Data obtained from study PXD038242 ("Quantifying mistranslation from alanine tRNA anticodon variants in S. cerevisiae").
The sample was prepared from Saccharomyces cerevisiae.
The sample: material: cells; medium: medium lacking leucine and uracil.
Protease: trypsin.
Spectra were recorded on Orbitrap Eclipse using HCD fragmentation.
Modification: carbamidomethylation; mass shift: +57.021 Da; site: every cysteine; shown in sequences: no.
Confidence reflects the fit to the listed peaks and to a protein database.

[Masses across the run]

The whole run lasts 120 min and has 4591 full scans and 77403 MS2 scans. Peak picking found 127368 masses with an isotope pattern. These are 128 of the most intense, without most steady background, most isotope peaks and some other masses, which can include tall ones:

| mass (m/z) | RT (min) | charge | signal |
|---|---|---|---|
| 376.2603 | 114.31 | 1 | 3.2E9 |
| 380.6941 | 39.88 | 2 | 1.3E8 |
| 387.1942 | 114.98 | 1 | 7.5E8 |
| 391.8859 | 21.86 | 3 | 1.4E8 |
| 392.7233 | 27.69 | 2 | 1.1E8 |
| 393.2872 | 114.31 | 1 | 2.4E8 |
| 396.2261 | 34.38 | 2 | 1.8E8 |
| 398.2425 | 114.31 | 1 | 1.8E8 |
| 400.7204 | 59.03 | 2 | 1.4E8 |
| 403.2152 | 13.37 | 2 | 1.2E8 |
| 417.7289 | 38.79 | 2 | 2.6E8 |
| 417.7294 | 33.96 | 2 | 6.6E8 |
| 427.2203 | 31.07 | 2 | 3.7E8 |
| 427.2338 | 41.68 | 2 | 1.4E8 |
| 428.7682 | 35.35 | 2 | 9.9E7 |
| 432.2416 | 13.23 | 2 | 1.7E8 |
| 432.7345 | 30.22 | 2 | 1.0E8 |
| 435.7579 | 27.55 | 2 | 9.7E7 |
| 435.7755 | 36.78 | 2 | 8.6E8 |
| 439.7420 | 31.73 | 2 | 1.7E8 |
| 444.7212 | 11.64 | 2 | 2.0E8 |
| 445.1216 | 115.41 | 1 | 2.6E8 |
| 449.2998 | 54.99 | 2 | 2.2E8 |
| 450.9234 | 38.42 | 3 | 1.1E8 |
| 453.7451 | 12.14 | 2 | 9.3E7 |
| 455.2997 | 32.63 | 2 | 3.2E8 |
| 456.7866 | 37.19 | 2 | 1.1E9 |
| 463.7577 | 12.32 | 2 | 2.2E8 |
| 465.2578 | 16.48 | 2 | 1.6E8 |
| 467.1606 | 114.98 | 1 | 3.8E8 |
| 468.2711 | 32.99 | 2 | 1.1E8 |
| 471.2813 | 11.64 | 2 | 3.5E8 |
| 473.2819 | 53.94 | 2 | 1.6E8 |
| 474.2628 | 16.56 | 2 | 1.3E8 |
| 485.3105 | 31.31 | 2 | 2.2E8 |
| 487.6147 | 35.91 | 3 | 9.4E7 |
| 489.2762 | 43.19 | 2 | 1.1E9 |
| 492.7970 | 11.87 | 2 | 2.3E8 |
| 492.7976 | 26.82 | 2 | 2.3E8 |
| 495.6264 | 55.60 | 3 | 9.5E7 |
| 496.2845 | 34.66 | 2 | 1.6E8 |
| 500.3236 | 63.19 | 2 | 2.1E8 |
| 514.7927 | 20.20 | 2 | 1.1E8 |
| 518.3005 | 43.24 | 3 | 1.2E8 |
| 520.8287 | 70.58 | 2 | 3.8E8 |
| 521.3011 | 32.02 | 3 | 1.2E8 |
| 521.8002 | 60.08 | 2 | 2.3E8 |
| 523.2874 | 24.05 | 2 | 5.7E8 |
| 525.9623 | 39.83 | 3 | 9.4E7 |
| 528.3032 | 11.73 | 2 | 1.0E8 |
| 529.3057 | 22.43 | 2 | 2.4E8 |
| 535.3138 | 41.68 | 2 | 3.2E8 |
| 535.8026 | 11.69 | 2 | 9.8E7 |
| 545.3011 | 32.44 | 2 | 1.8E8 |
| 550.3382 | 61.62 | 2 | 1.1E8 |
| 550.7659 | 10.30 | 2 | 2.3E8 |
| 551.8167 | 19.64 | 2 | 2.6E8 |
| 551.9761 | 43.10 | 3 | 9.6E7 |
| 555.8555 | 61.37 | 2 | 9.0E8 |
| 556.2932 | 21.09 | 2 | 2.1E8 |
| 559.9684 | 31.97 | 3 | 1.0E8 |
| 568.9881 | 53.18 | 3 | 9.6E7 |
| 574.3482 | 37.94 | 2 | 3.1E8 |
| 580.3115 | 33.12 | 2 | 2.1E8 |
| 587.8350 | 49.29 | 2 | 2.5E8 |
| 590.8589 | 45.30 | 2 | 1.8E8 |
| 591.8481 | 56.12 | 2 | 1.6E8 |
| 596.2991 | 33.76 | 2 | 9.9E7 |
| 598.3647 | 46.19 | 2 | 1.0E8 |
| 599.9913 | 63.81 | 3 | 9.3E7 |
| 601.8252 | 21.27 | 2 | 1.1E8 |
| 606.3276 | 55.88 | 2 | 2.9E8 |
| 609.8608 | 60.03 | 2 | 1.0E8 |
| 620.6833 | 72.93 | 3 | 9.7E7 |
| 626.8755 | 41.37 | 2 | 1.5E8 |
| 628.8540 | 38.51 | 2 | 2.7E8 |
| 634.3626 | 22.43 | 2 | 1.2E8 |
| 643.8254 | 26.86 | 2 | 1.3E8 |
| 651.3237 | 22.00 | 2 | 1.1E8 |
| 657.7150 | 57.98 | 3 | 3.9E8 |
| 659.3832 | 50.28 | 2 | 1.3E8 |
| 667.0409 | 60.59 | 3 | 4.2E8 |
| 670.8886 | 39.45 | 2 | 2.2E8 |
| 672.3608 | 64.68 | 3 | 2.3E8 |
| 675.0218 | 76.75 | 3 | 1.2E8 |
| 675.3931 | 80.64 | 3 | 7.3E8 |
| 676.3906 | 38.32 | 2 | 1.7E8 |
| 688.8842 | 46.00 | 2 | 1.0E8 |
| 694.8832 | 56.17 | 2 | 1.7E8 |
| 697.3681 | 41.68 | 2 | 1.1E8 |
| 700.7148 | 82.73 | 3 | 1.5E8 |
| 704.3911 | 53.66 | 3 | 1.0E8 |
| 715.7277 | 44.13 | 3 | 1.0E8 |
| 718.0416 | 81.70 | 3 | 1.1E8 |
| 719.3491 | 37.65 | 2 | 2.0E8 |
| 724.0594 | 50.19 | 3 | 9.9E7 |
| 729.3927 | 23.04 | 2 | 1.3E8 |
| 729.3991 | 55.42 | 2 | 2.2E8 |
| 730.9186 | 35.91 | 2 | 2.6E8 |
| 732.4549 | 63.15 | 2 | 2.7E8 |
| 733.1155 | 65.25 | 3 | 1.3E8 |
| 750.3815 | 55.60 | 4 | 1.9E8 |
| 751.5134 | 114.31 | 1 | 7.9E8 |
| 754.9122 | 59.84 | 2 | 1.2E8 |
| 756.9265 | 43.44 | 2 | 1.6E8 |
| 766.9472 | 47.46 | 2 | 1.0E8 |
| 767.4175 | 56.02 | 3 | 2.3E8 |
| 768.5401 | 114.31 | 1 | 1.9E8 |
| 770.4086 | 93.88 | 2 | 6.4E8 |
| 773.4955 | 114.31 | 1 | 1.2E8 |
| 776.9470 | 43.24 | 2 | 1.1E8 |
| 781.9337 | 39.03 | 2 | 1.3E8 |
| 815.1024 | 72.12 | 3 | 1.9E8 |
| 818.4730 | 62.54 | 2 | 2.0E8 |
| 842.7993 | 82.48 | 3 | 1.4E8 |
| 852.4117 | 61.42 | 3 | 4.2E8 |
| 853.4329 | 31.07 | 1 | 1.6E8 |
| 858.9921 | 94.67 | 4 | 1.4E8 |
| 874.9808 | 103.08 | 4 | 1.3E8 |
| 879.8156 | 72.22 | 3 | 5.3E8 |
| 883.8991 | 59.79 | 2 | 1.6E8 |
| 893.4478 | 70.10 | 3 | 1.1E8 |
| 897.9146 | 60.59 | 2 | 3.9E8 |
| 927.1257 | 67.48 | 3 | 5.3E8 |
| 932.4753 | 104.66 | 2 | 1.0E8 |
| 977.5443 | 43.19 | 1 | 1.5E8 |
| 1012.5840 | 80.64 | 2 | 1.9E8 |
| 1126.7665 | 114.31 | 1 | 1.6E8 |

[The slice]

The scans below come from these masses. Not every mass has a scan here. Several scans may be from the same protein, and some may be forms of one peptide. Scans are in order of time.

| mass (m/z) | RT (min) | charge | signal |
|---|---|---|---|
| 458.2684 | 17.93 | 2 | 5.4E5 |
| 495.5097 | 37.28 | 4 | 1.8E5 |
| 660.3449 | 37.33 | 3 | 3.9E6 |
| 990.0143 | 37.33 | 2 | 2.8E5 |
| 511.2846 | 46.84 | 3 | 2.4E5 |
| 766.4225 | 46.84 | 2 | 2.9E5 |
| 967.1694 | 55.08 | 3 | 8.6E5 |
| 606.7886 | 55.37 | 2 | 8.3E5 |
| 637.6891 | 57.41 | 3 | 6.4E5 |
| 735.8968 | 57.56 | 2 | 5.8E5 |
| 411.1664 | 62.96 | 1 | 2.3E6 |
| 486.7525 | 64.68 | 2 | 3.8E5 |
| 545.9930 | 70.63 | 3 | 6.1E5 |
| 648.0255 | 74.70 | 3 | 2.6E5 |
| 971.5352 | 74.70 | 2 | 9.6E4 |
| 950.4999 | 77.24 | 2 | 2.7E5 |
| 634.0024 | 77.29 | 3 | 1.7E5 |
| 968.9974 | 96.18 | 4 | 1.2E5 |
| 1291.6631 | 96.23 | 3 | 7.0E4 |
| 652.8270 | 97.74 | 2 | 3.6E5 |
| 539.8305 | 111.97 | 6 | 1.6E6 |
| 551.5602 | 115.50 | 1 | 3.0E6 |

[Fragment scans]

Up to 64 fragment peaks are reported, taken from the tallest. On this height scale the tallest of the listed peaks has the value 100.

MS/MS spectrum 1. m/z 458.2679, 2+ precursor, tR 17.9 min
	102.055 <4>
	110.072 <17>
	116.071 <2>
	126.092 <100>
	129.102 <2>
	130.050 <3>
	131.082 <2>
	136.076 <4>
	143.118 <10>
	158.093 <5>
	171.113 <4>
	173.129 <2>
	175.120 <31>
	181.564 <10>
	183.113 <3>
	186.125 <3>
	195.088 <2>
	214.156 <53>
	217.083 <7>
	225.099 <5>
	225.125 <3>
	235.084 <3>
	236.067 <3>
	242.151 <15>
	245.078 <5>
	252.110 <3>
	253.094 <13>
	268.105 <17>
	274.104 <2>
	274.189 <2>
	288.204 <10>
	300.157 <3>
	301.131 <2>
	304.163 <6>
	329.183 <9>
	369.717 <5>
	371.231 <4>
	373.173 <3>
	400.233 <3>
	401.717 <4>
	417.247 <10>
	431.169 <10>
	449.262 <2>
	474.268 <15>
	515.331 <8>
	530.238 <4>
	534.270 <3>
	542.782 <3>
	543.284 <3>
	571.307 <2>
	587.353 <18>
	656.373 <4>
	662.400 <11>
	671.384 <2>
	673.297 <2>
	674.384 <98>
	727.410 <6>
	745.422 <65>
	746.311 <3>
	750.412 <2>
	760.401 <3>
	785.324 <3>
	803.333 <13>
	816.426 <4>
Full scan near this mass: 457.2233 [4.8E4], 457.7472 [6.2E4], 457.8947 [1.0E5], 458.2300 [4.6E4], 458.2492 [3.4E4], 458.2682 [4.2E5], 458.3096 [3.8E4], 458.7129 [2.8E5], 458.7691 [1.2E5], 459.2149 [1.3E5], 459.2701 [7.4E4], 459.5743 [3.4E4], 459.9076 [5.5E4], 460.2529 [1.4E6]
ID: K[+42.0106]ASLK[+42.0106]ER
Confidence in the match: 90%
Competing matches: none in contention
From: Ubiquitin carboxyl-terminal hydrolase 10 (UBP10, P53874)
Labelled peaks: imm E (102.055), imm K(ac)-NH3 (126.092), a1 (143.118), y1-NH3 (158.093), y1 (175.120), a2 (214.156), b2-NH3 (225.125), b2 (242.151), int K[+42.0106]E (300.157), y2 (304.163), b3 (329.183), int SLK[+42.0106] (371.231), precursor-H2O^2+ (449.262), y3 (474.268), y4 (587.353), y5-H2O (656.373), y5 (674.384), y6-H2O (727.410), y6 (745.422)

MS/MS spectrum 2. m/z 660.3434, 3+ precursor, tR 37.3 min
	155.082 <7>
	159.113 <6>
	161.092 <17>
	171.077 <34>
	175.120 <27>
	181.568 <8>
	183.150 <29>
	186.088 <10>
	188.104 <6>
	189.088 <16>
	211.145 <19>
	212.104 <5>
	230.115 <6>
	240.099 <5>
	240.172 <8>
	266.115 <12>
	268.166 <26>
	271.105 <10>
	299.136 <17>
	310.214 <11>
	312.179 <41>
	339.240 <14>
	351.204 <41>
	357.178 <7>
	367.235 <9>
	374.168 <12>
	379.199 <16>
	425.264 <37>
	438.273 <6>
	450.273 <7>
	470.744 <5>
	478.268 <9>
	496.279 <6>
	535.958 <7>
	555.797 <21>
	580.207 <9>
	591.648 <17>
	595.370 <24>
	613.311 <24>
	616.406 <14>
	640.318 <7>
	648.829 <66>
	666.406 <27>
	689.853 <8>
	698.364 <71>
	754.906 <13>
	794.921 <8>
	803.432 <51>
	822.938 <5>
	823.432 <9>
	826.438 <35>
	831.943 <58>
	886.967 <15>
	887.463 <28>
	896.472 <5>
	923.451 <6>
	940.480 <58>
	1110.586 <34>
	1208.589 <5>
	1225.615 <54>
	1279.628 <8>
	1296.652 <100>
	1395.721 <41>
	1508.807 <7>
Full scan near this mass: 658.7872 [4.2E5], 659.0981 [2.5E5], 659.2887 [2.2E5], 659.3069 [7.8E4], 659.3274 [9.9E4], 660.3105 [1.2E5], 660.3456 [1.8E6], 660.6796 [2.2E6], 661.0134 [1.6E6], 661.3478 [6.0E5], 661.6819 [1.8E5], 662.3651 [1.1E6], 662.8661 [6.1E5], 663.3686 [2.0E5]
ID: STQGPIVADK[+42.0106]NCAK[+42.0106]LHR
Confidence in the match: 90%
Competing matches: none in contention
From: Proteasome subunit beta type-2 (PUP1, P25043)
Labelled peaks: int GP (155.082), a2 (161.092), b2-H2O (171.077), y1 (175.120), int PI-CO (183.150), int QG (186.088), b2 (189.088), int PI (211.145), int TQ-H2O (212.104), int TQ (230.115), int GPI (268.166), b3-H2O (299.136), int PIV (310.214), y2 (312.179), int ADK[+42.0106] (357.178), int GPIV (367.235), b4 (374.168), y3 (425.264), y7^2+ (470.744), int PIVAD (496.279), y8^2+ (555.797), y4 (595.370), y9^2+ (613.311), y10-NH3^2+ (640.318), y10^2+ (648.829), y5 (666.406), y11-NH3^2+ (689.853), y11^2+ (698.364), y12^2+ (754.906), y13-NH3^2+ (794.921), y13^2+ (803.432), y14-H2O^2+ (822.938), y14-NH3^2+ (823.432), y6 (826.438), y14^2+ (831.943), y15-H2O^2+ (886.967), y15-NH3^2+ (887.463), y7-NH3 (923.451), y7 (940.480), y8 (1110.586), y9-NH3 (1208.589), y9 (1225.615), y10-NH3 (1279.628), y10 (1296.652), y11 (1395.721), y12 (1508.807)

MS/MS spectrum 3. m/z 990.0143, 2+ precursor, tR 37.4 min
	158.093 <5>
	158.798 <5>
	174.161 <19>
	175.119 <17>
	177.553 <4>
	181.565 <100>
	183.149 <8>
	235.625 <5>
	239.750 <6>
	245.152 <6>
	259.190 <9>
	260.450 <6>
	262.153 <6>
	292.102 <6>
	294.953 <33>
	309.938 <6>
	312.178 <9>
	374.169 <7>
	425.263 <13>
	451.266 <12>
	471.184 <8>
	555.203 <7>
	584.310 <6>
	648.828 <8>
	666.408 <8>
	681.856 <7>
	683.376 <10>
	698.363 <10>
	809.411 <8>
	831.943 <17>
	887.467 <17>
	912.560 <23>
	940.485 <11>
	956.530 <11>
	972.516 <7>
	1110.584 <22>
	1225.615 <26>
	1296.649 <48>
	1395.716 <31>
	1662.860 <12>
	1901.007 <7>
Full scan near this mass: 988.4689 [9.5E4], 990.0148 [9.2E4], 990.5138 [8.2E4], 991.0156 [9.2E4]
Same neutral mass as scan 2, in a different charge state and at about the same time. Recurring here: that scan's y7, y8, y9, y10, y10^2+, y11, y11^2+ and y14^2+.
ID: STQGPIVADK[+42.0106]NCAK[+42.0106]LHR
Confidence in the match: 90%
Competing matches: none in contention
From: Proteasome subunit beta type-2 (PUP1, P25043)
Labelled peaks: y1-NH3 (158.093), y1 (175.119), y2 (312.178), b4 (374.169), y3 (425.263), b6 (584.310), y10^2+ (648.828), y5 (666.408), b7 (683.376), y11^2+ (698.363), y6-NH3 (809.411), y14^2+ (831.943), y15-NH3^2+ (887.467), y7 (940.485), y8 (1110.584), y9 (1225.615), y10 (1296.649), y11 (1395.716), y14 (1662.860)

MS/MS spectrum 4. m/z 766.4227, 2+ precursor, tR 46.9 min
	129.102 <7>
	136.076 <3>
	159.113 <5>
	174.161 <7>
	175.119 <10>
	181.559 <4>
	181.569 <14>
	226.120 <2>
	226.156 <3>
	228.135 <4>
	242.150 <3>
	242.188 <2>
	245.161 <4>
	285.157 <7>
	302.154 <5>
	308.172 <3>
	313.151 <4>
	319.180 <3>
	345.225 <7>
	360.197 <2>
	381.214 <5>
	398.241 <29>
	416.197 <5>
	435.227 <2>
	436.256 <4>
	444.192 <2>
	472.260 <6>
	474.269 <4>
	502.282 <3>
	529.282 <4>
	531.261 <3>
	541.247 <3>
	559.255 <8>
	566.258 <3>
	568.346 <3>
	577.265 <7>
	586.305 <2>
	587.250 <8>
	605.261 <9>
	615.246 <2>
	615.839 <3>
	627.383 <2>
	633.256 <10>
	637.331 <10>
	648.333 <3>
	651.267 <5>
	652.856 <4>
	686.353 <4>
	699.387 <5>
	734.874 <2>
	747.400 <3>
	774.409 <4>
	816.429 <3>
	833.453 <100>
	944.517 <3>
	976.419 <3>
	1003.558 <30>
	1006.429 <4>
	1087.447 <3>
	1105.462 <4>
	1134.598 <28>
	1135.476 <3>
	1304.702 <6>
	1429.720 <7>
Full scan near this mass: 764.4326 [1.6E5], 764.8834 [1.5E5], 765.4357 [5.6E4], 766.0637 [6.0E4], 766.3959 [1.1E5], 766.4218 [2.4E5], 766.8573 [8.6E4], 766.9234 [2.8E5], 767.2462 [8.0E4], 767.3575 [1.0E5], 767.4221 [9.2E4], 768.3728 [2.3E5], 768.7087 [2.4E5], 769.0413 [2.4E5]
ID: LNK[+42.0106]MK[+42.0106]PVYEK[+42.0106]R
Confidence in the match: 90%
Competing matches: none in contention
From: Vacuolar protein sorting-associated protein 75 (VPS75, P53853)
Labelled peaks: imm Y (136.076), y1 (175.119), b2 (228.135), int NK[+42.0106] (285.157), int K[+42.0106]M (302.154), y2 (345.225), b3-NH3 (381.214), b3 (398.241), int NK[+42.0106]M (416.197), int K[+42.0106]MK[+42.0106] (472.260), y3 (474.269), y7^2+ (502.282), b4 (529.282), int NK[+42.0106]MK[+42.0106] (586.305), y4 (637.331), y9^2+ (652.856), b5 (699.387), y6-NH3 (816.429), y6 (833.453), y7 (1003.558), y8 (1134.598), y9 (1304.702)

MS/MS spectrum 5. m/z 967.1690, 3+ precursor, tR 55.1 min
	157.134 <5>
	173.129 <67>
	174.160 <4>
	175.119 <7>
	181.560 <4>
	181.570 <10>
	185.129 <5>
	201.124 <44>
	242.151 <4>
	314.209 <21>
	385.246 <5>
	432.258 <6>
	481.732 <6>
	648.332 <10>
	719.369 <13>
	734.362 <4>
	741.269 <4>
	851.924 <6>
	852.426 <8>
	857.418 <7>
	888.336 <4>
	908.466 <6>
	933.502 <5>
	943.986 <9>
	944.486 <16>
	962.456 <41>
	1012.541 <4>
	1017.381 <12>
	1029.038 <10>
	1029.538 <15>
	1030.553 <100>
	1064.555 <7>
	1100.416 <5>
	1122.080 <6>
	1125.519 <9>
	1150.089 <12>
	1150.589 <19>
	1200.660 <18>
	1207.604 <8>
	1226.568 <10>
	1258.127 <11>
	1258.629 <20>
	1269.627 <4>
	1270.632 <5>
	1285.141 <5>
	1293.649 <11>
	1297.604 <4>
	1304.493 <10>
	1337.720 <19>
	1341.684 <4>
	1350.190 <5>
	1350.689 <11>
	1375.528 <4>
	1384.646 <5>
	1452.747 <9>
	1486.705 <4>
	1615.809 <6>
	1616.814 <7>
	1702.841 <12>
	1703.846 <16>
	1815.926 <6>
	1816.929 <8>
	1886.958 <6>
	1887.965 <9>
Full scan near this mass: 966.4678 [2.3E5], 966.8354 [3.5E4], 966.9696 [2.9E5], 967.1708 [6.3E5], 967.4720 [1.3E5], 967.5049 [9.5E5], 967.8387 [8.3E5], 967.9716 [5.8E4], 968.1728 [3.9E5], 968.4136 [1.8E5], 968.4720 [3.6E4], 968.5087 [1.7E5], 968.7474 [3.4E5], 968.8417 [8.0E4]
ID: TVLATDGNAK[+42.0106]ALSYDHK[+42.0106]PTLASEK[+42.0106]SR
Confidence in the match: 90%
Competing matches: none in contention
From: Protein phosphatase 2C homolog 2 (PTC2, P39966)
Labelled peaks: int LA-CO (157.134), a2 (173.129), y1 (175.119), int LA (185.129), b2 (201.124), int AK[+42.0106] (242.151), b3 (314.209), b4 (385.246), y3 (432.258), y5 (648.332), y6 (719.369), y14^2+ (851.924), y14^2+ M+1 (852.426), y15^2+ (908.466), y8 (933.502), y16^2+ (943.986), y16^2+ M+1 (944.486), y9-H2O (1012.541), y17^2+ (1029.038), y17^2+ M+1 (1029.538), y9 (1030.553), y18^2+ (1064.555), y20^2+ (1150.089), y20^2+ M+1 (1150.589), y10 (1200.660), y21^2+ (1207.604), y22^2+ (1258.127), y22^2+ M+1 (1258.629), y23-NH3^2+ (1285.141), y23^2+ (1293.649), y11 (1337.720), y24-NH3^2+ (1341.684), y24^2+ (1350.190), y24^2+ M+1 (1350.689), y12 (1452.747), y13 (1615.809), y13 M+1 (1616.814), y14 (1702.841), y14 M+1 (1703.846), y15 (1815.926), y15 M+1 (1816.929), y16 (1886.958), y16 M+1 (1887.965)

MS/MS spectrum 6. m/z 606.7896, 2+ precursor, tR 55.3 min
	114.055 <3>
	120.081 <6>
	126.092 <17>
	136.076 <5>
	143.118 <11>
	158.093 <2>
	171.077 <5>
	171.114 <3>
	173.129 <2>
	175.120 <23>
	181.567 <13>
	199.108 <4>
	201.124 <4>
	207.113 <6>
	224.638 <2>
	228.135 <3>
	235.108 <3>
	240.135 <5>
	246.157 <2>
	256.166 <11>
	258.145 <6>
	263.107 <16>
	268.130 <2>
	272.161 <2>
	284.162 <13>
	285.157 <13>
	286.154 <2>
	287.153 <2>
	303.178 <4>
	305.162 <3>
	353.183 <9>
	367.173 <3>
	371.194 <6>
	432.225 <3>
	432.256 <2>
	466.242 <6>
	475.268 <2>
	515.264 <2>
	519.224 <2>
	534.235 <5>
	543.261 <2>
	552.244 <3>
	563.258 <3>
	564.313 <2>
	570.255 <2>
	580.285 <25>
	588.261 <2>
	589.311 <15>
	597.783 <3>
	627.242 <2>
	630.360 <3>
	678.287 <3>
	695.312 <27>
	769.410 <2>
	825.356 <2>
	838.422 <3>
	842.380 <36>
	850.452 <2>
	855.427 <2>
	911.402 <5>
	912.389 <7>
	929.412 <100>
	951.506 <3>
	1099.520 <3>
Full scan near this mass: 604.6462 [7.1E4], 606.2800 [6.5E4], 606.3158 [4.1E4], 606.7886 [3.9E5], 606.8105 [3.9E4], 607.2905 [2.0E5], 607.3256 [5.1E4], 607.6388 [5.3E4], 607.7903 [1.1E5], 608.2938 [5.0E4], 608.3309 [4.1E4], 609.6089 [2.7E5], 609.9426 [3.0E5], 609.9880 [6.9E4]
ID: [+42.0106]-AGLSFDNYQR
Confidence in the match: 99%
Competing matches: none in contention
From: Proteasome subunit beta type-2 (PUP1, P25043)
Labelled peaks: b1 (114.055), imm F (120.081), imm Y (136.076), int GL-CO (143.118), y1-NH3 (158.093), b2 (171.077), int GL (171.114), int LS-CO (173.129), y1 (175.120), int LS (201.124), int SF-CO (207.113), int SF (235.108), int GLS-H2O (240.135), a3 (256.166), int GLS (258.145), b3 (284.162), y2-NH3 (286.154), y2 (303.178), b4-H2O (353.183), b4 (371.194), y3 (466.242), y4-NH3 (563.258), y4 (580.285), precursor-H2O^2+ (597.783), y5-NH3 (678.287), y5 (695.312), y6-NH3 (825.356), y6 (842.380), y7-H2O (911.402), y7-NH3 (912.389), y7 (929.412), y9 (1099.520)

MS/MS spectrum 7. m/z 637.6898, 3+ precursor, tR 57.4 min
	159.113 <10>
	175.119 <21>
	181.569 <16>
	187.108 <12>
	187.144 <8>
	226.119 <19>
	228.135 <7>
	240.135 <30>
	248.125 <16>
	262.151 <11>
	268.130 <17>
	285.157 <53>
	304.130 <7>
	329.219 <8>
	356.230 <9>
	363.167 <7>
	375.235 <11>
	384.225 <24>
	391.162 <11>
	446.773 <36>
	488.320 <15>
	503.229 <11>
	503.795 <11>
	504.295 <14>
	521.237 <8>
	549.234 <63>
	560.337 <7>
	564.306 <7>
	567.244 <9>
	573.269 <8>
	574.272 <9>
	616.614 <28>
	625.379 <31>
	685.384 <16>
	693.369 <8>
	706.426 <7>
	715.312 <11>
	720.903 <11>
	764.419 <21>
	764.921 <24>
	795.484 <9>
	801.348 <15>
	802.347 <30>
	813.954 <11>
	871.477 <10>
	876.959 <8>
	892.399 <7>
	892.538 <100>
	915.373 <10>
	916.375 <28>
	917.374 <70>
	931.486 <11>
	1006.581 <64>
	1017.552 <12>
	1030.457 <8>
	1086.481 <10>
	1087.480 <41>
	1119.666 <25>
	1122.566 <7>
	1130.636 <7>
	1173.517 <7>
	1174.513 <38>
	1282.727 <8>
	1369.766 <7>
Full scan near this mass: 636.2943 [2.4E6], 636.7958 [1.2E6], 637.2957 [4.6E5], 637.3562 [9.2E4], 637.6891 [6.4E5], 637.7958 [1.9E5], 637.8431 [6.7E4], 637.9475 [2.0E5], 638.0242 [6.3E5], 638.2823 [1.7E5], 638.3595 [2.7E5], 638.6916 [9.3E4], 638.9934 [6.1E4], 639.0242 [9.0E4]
ID: K[+42.0106]NVSASYINPK[+42.0106]HLISR
Confidence in the match: 90%
Competing matches: none in contention
From: Ubiquitin carboxyl-terminal hydrolase 10 (UBP10, P53874)
Labelled peaks: int VS-CO (159.113), y1 (175.119), int VS (187.108), int IN (228.135), y2 (262.151), b2-NH3 (268.130), b2 (285.157), a3 (356.230), y3 (375.235), b3 (384.225), y7^2+ (446.773), y4 (488.320), y8^2+ (503.795), y8^2+ M+1 (504.295), y9^2+ (560.337), y5 (625.379), y11^2+ (685.384), y12^2+ (720.903), y13^2+ (764.419), y13^2+ M+1 (764.921), y6 (795.484), y14^2+ (813.954), y7 (892.538), y8 (1006.581), y9 (1119.666), y10 (1282.727), y11 (1369.766)

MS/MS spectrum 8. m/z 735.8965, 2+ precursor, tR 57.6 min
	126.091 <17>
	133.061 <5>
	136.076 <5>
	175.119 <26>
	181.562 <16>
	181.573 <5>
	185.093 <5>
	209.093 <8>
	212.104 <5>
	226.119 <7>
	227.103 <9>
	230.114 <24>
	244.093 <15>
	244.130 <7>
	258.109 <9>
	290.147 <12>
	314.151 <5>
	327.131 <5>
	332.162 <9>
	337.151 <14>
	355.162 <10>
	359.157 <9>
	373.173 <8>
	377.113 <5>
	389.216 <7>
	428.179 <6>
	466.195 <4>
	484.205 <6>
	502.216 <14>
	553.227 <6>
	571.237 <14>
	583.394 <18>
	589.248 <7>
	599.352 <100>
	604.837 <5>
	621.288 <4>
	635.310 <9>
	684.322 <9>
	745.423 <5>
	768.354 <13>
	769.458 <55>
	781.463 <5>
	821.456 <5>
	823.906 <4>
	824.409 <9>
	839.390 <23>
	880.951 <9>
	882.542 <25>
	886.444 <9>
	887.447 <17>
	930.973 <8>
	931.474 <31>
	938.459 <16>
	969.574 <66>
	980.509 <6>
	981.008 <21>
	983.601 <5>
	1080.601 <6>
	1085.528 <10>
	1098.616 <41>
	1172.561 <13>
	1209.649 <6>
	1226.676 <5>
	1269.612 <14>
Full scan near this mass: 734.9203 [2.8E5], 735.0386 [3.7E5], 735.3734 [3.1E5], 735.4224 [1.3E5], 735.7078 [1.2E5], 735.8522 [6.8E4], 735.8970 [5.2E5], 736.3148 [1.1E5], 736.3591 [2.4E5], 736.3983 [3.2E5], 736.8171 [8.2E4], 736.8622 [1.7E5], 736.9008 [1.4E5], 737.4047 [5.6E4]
ID: [+42.0106]-TTQESIK[+42.0106]PLVDR
Confidence in the match: 99%
Competing matches: none in contention
From: Ubiquitin carboxyl-terminal hydrolase 10 (UBP10, P53874)
Labelled peaks: imm K(ac)-NH3 (126.091), y1 (175.119), int TQ-H2O (212.104), b2-H2O (227.103), int TQ (230.114), int QE (258.109), y2 (290.147), b3-H2O (355.162), int TQE (359.157), b3 (373.173), y3 (389.216), b4-H2O (484.205), b4 (502.216), b5-H2O (571.237), b5 (589.248), y5 (599.352), y10-H2O^2+ (604.837), b6-H2O (684.322), y6 (769.458), y7 (882.542), y8 (969.574), y9-H2O (1080.601), y9 (1098.616), y10-NH3 (1209.649), y10 (1226.676)

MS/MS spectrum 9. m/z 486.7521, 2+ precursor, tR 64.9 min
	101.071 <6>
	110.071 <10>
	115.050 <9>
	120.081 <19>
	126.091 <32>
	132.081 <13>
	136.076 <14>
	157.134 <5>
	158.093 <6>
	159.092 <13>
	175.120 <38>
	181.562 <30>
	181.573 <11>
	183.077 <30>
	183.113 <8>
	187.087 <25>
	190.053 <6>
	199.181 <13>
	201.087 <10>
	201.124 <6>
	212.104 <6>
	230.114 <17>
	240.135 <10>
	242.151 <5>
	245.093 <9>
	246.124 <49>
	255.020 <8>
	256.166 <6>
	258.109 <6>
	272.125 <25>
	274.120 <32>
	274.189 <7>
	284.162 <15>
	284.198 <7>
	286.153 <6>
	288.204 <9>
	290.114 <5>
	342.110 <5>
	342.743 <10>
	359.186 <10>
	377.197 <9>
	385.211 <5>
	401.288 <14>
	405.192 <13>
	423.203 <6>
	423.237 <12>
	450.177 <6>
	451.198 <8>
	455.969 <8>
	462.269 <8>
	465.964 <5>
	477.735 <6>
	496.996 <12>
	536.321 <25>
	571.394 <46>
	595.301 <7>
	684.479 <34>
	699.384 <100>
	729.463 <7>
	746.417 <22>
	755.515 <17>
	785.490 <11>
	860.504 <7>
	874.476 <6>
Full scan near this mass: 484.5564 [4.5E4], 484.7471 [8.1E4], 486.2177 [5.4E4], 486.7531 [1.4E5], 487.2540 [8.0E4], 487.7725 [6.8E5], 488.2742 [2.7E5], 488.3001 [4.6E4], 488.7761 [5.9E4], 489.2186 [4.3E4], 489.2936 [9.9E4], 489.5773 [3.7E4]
ID: SWYLFTR
Confidence in the match: 95%
Competing matches: none in contention
From: Exportin-T (LOS1, P33418)
Labelled peaks: imm F (120.081), imm Y (136.076), y1-NH3 (158.093), imm W (159.092), y1 (175.120), a2 (246.124), b2 (274.120), y3 (423.237), y4 (536.321), y5 (699.384)

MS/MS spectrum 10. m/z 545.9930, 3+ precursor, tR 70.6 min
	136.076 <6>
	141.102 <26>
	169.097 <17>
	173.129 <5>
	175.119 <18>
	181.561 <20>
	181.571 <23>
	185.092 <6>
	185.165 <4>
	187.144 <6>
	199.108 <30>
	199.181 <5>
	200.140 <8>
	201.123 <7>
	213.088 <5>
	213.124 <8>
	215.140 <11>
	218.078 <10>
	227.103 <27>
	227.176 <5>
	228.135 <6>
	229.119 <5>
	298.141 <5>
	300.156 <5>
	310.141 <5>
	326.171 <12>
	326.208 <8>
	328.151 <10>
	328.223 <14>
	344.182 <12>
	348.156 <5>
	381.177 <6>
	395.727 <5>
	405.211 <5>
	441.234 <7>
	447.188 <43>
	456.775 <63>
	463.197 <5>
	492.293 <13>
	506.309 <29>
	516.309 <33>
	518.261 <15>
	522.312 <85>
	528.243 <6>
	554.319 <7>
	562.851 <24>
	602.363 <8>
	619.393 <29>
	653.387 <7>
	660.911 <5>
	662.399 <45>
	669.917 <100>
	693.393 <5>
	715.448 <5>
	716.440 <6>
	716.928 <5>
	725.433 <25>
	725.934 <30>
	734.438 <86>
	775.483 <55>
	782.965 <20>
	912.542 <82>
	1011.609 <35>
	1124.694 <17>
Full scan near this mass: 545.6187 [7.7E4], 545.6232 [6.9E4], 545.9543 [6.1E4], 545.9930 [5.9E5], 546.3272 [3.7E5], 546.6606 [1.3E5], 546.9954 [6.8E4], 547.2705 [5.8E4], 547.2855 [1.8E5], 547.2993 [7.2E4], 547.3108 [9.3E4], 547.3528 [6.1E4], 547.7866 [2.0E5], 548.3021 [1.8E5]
ID: APETLLVHLK[+42.0106]K[+42.0106]FR
Confidence in the match: 90%
Competing matches: none in contention
From: Ubiquitin carboxyl-terminal hydrolase 10 (UBP10, P53874)
Labelled peaks: a2 (141.102), b2 (169.097), y1 (175.119), int TL-CO (187.144), int PE-CO (199.108), int LL-CO (199.181), int TL (215.140), int PE (227.103), int LL (227.176), b3 (298.141), int PET-H2O (310.141), int ETL-H2O (326.171), int PET (328.151), int TLL (328.223), int ETL (344.182), b4-H2O (381.177), int PETL (441.234), y6^2+ (456.775), y3 (492.293), y7^2+ (506.309), y12^3+ (522.312), int PETLL (554.319), y8^2+ (562.851), y9^2+ (619.393), int PETLLV (653.387), y10-H2O^2+ (660.911), y4 (662.399), y10^2+ (669.917), y11-H2O^2+ (725.433), y11-H2O^2+ M+1 (725.934), y11^2+ (734.438), y5 (775.483), y12^2+ (782.965), y6 (912.542), y7 (1011.609), y8 (1124.694)

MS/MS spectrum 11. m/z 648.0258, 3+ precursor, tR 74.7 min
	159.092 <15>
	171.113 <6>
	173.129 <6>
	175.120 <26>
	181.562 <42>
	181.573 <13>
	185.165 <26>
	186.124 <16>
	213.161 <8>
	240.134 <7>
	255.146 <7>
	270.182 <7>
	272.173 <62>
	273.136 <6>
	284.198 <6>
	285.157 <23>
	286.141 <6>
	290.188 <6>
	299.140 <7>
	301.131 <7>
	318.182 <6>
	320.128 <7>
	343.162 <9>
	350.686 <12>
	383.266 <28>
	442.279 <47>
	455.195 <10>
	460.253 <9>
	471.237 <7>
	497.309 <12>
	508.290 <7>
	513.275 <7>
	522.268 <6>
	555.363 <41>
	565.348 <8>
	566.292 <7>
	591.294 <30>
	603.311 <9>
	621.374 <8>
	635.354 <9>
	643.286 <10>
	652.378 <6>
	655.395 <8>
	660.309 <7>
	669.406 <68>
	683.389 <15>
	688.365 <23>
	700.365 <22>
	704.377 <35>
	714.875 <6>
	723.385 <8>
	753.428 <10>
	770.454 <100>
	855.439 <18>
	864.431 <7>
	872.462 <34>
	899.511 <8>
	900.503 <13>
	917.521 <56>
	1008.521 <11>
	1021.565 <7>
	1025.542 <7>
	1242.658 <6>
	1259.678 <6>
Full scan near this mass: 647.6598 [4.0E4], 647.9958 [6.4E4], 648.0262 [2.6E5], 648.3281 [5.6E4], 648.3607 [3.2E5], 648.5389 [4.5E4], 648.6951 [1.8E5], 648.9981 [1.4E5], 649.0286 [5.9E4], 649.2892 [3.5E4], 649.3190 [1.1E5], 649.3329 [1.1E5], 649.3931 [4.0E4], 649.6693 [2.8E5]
ID: IVK[+42.0106]NWGDK[+42.0106]FTNLK[+42.0106]PR
Confidence in the match: 90%
Competing matches: none in contention
From: Ubiquitin carboxyl-terminal hydrolase 10 (UBP10, P53874)
Labelled peaks: imm W (159.092), y1 (175.120), a2 (185.165), b2 (213.161), y2-NH3 (255.146), int VK[+42.0106] (270.182), y2 (272.173), int NW-CO (273.136), int LK[+42.0106] (284.198), int K[+42.0106]N (285.157), int DK[+42.0106] (286.141), int K[+42.0106]F-CO (290.188), int NW (301.131), int K[+42.0106]F (318.182), int GDK[+42.0106] (343.162), b3 (383.266), y3 (442.279), int K[+42.0106]NW (471.237), b4 (497.309), b8^2+ (513.275), y4 (555.363), y5-NH3 (652.378), a5 (655.395), y5 (669.406), b5 (683.389), y11-NH3^2+ (714.875), y11^2+ (723.385), y6-NH3 (753.428), y6 (770.454), b7 (855.439), y7-H2O (899.511), y7-NH3 (900.503), y7 (917.521), b8-NH3 (1008.521), b8 (1025.542), y10-NH3 (1242.658), y10 (1259.678)

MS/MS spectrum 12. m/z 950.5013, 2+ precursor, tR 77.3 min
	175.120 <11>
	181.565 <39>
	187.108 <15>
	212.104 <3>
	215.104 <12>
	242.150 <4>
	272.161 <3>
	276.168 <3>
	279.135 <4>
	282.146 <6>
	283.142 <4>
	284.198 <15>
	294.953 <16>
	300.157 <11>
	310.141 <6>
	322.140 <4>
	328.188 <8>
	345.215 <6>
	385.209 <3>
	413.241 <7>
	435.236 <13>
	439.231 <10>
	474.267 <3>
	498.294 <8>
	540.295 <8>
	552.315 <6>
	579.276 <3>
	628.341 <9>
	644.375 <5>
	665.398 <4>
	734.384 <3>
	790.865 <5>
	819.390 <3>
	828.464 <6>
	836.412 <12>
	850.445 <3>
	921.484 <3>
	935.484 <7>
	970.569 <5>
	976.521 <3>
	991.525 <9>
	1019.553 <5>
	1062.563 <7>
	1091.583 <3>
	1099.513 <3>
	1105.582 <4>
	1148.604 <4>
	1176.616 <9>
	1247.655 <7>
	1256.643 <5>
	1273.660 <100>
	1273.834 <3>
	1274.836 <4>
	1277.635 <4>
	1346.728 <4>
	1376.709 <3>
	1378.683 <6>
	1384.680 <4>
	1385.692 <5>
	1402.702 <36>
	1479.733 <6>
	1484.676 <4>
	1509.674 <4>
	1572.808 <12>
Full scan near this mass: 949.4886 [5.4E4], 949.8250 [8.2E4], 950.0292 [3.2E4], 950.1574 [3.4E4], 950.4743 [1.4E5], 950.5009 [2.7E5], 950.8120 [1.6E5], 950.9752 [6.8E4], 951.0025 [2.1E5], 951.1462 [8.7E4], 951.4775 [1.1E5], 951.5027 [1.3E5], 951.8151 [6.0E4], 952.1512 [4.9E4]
ID: DVLK[+42.0106]EPNAYYLLYTR
Confidence in the match: 99%
Competing matches: none in contention
From: Ubiquitin carboxyl-terminal hydrolase 10 (UBP10, P53874)
Labelled peaks: y1 (175.120), a2 (187.108), int PN (212.104), b2 (215.104), int K[+42.0106]E-CO (272.161), y2 (276.168), int K[+42.0106]E-H2O (282.146), int PNA (283.142), int LK[+42.0106] (284.198), int K[+42.0106]E (300.157), b3 (328.188), int LK[+42.0106]E (413.241), y3 (439.231), b4 (498.294), y4 (552.315), y5 (665.398), y6 (828.464), y7 (991.525), y8 (1062.563), y9 (1176.616), y10-NH3 (1256.643), y10 (1273.660), y11-H2O (1384.680), y11-H2O M+1 (1385.692), y11 (1402.702), y12 (1572.808)

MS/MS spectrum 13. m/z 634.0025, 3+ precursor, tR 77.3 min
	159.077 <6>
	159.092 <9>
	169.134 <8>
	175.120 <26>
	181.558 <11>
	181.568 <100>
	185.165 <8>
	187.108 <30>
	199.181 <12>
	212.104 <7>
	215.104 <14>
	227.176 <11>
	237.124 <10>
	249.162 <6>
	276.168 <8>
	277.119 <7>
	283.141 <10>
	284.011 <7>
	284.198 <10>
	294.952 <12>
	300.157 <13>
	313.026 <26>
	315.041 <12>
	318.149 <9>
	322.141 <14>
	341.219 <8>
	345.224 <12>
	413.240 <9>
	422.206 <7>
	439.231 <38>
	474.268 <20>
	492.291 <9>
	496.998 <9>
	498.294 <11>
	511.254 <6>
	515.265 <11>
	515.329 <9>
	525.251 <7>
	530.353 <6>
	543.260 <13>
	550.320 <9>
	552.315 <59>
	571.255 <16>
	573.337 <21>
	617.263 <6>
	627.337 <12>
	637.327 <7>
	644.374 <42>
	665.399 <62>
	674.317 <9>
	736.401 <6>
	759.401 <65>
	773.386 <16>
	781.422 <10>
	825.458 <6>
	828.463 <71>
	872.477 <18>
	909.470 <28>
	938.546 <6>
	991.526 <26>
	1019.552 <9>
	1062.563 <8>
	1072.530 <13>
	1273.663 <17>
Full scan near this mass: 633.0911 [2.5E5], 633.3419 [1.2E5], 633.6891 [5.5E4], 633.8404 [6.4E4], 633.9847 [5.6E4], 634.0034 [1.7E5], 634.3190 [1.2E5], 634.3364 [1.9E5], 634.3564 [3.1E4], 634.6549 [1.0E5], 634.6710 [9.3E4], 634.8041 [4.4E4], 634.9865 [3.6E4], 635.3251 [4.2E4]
Same neutral mass as scan 12, at another charge and at about the same time. The peaks in common include scan 12's y2, y3, y4, y5, y6, y7, y8 and y10.
ID: DVLK[+42.0106]EPNAYYLLYTR
Confidence in the match: 99%
Competing matches: none in contention
From: Ubiquitin carboxyl-terminal hydrolase 10 (UBP10, P53874)
Labelled peaks: y1 (175.120), a2 (187.108), b2 (215.104), y2 (276.168), int PNA (283.141), int LK[+42.0106]E (413.240), y3-NH3 (422.206), y3 (439.231), b4 (498.294), int K[+42.0106]EPN (511.254), y4 (552.315), b5 (627.337), y5 (665.399), y6 (828.463), b8 (909.470), y7 (991.526), y8 (1062.563), b9 (1072.530), y10 (1273.663)

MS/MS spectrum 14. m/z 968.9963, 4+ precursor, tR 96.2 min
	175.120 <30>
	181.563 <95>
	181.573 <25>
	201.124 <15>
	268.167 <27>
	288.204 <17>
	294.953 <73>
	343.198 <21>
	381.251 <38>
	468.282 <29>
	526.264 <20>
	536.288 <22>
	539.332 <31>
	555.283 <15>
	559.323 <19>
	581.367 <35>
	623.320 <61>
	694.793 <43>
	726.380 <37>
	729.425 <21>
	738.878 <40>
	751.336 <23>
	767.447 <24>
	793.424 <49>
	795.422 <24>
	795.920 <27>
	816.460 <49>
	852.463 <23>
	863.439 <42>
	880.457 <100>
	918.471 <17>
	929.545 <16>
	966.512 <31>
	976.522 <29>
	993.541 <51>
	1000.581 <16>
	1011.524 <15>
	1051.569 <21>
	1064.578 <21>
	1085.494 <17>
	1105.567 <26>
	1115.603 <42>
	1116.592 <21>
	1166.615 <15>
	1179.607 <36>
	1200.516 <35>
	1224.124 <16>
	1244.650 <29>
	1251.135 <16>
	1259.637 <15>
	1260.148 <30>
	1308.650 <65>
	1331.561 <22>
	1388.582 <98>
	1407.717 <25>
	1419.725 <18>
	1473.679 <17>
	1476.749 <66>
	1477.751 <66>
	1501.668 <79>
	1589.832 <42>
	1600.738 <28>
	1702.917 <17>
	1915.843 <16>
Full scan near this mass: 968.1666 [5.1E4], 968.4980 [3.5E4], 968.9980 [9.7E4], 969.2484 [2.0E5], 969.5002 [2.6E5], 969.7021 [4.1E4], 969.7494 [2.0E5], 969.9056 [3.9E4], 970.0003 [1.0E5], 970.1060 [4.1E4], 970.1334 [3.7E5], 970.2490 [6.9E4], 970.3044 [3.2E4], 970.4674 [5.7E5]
ID: ISPK[+42.0106]IWCAGAGTAADTEAVTQLIGSNIELHSLYTSR
Confidence in the match: 99%
Competing matches: none in contention
From: Proteasome subunit beta type-2 (PUP1, P25043)
Labelled peaks: y1 (175.120), b2 (201.124), int TQL (343.198), int PK[+42.0106]I (381.251), b4 (468.282), y4 (526.264), b10-NH3^2+ (555.283), b5 (581.367), y6 (726.380), y13^2+ (738.878), b6 (767.447), y14^2+ (795.422), y14^2+ M+1 (795.920), y7 (863.439), y17^2+ (966.512), y8 (976.522), y19^2+ (1051.569), y9 (1105.567), y21^2+ (1166.615), y22^2+ (1224.124), y23-NH3^2+ (1251.135), y23^2+ (1259.637), y23^2+ M+1 (1260.148), y12 (1419.725), y13 (1476.749), y13 M+1 (1477.751), y14 (1589.832), y15 (1702.917)

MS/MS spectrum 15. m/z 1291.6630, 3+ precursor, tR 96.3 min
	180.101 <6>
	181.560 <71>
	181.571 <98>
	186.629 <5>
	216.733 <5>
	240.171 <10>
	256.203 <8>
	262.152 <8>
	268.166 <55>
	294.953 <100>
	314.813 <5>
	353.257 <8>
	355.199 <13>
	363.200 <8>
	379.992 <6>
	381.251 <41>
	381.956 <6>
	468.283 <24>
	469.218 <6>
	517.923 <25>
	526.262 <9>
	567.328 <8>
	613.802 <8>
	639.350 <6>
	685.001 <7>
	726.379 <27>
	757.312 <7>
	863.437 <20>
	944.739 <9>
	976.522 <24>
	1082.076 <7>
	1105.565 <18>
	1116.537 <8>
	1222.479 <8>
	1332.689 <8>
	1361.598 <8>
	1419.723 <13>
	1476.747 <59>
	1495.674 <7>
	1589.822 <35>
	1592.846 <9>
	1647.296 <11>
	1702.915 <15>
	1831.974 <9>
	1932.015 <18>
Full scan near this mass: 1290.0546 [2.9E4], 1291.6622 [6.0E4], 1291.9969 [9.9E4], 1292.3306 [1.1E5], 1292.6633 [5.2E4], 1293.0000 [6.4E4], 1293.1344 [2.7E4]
Same neutral mass as scan 14, at another charge and at about the same time. Shared peaks include scan 14's y6, y7, y8, y9, y12, y13, y14 and y15.
ID: ISPK[+42.0106]IWCAGAGTAADTEAVTQLIGSNIELHSLYTSR
Confidence in the match: 90%
Competing matches: none in contention
From: Proteasome subunit beta type-2 (PUP1, P25043)
Labelled peaks: y2 (262.152), int SPK[+42.0106] (355.199), y3 (363.200), int PK[+42.0106]I (381.251), b4 (468.283), y4 (526.262), int PK[+42.0106]IW (567.328), y5 (639.350), y6 (726.379), y7 (863.437), y8 (976.522), y9 (1105.565), y11 (1332.689), y12 (1419.723), y13 (1476.747), y14 (1589.822), y15 (1702.915), y17 (1932.015)

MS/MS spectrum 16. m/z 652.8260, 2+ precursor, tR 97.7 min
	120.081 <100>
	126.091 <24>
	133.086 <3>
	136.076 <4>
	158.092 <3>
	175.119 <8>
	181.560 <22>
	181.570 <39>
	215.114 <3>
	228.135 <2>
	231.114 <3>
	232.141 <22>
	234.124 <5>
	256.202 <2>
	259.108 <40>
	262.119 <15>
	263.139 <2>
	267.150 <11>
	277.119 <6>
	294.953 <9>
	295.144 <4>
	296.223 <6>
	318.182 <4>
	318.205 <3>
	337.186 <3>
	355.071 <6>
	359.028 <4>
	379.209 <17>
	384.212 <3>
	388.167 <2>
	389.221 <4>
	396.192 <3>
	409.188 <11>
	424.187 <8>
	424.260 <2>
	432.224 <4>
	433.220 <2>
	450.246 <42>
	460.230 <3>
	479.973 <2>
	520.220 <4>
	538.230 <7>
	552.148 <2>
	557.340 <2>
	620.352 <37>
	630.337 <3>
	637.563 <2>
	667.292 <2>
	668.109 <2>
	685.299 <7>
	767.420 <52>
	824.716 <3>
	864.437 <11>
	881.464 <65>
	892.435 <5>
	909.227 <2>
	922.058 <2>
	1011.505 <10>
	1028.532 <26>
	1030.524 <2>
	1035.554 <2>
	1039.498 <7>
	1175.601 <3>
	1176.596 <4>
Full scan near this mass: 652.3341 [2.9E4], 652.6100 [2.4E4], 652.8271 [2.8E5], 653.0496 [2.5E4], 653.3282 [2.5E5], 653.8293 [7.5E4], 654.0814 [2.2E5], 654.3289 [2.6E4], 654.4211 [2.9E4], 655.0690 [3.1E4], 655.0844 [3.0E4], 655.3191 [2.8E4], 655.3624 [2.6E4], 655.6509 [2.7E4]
ID: [+42.0106]-SFFNFK[+42.0106]AFGR
Confidence in the match: 99%
Competing matches: none in contention
From: CBK1 kinase activator protein MOB2 (MOB2, P43563)
Labelled peaks: imm F (120.081), imm K(ac)-NH3 (126.091), y1-NH3 (158.092), y1 (175.119), y2-NH3 (215.114), y2 (232.141), int FN-CO (234.124), b2-H2O (259.108), int FN (262.119), int FF-CO (267.150), b2 (277.119), int FF (295.144), int FK[+42.0106] (318.182), y3 (379.209), y6^2+ (384.212), int FK[+42.0106]A (389.221), a3 (396.192), int FFN (409.188), b3 (424.187), int NFK[+42.0106] (432.224), y4-NH3 (433.220), y4 (450.246), b4-H2O (520.220), b4 (538.230), y5 (620.352), b5-H2O (667.292), b5 (685.299), y6 (767.420), y7-NH3 (864.437), y7 (881.464), y8-NH3 (1011.505), y8 (1028.532), y9 (1175.601), y9 M+1 (1176.596)

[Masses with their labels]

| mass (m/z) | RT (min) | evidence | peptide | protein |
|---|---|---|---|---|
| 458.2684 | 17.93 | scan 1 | K[+42.0106]ASLK[+42.0106]ER | UBP10 |
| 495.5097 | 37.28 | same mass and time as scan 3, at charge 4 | STQGPIVADK[+42.0106]NCAK[+42.0106]LHR | PUP1 |
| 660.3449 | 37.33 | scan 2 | STQGPIVADK[+42.0106]NCAK[+42.0106]LHR | PUP1 |
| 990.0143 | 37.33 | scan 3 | STQGPIVADK[+42.0106]NCAK[+42.0106]LHR | PUP1 |
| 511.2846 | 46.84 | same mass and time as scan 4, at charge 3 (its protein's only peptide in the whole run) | LNK[+42.0106]MK[+42.0106]PVYEK[+42.0106]R | VPS75 (rests on one peptide) |
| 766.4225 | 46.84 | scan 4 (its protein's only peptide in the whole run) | LNK[+42.0106]MK[+42.0106]PVYEK[+42.0106]R | VPS75 (rests on one peptide) |
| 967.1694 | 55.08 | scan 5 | TVLATDGNAK[+42.0106]ALSYDHK[+42.0106]PTLASEK[+42.0106]SR | PTC2 |
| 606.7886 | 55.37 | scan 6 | [+42.0106]-AGLSFDNYQR | PUP1 |
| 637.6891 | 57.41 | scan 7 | K[+42.0106]NVSASYINPK[+42.0106]HLISR | UBP10 |
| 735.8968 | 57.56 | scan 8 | [+42.0106]-TTQESIK[+42.0106]PLVDR | UBP10 |
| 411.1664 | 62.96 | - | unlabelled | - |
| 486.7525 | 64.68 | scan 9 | SWYLFTR | LOS1 |
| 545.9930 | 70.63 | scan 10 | APETLLVHLK[+42.0106]K[+42.0106]FR | UBP10 |
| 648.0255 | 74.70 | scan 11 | IVK[+42.0106]NWGDK[+42.0106]FTNLK[+42.0106]PR | UBP10 |
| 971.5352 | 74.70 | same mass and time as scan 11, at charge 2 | IVK[+42.0106]NWGDK[+42.0106]FTNLK[+42.0106]PR | UBP10 |
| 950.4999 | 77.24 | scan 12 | DVLK[+42.0106]EPNAYYLLYTR | UBP10 |
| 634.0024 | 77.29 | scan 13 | DVLK[+42.0106]EPNAYYLLYTR | UBP10 |
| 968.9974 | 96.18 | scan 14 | ISPK[+42.0106]IWCAGAGTAADTEAVTQLIGSNIELHSLYTSR | PUP1 |
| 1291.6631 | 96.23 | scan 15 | ISPK[+42.0106]IWCAGAGTAADTEAVTQLIGSNIELHSLYTSR | PUP1 |
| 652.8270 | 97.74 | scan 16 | [+42.0106]-SFFNFK[+42.0106]AFGR | MOB2 |
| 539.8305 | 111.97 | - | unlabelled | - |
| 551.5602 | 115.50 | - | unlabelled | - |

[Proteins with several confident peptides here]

- Scans 1, 7, 8, 10, 11, 12 and 13: 6 peptides of Ubiquitin carboxyl-terminal hydrolase 10 (UBP10, P53874). These scans cover residues 2-13, 157-163, 348-362, 428-443, 628-640 and 718-732 of its 792 residues.
- Scans 2, 3, 6, 14 and 15: 3 peptides of Proteasome subunit beta type-2 (PUP1, P25043). These scans cover residues 2-11 and 49-101 of its 261 residues.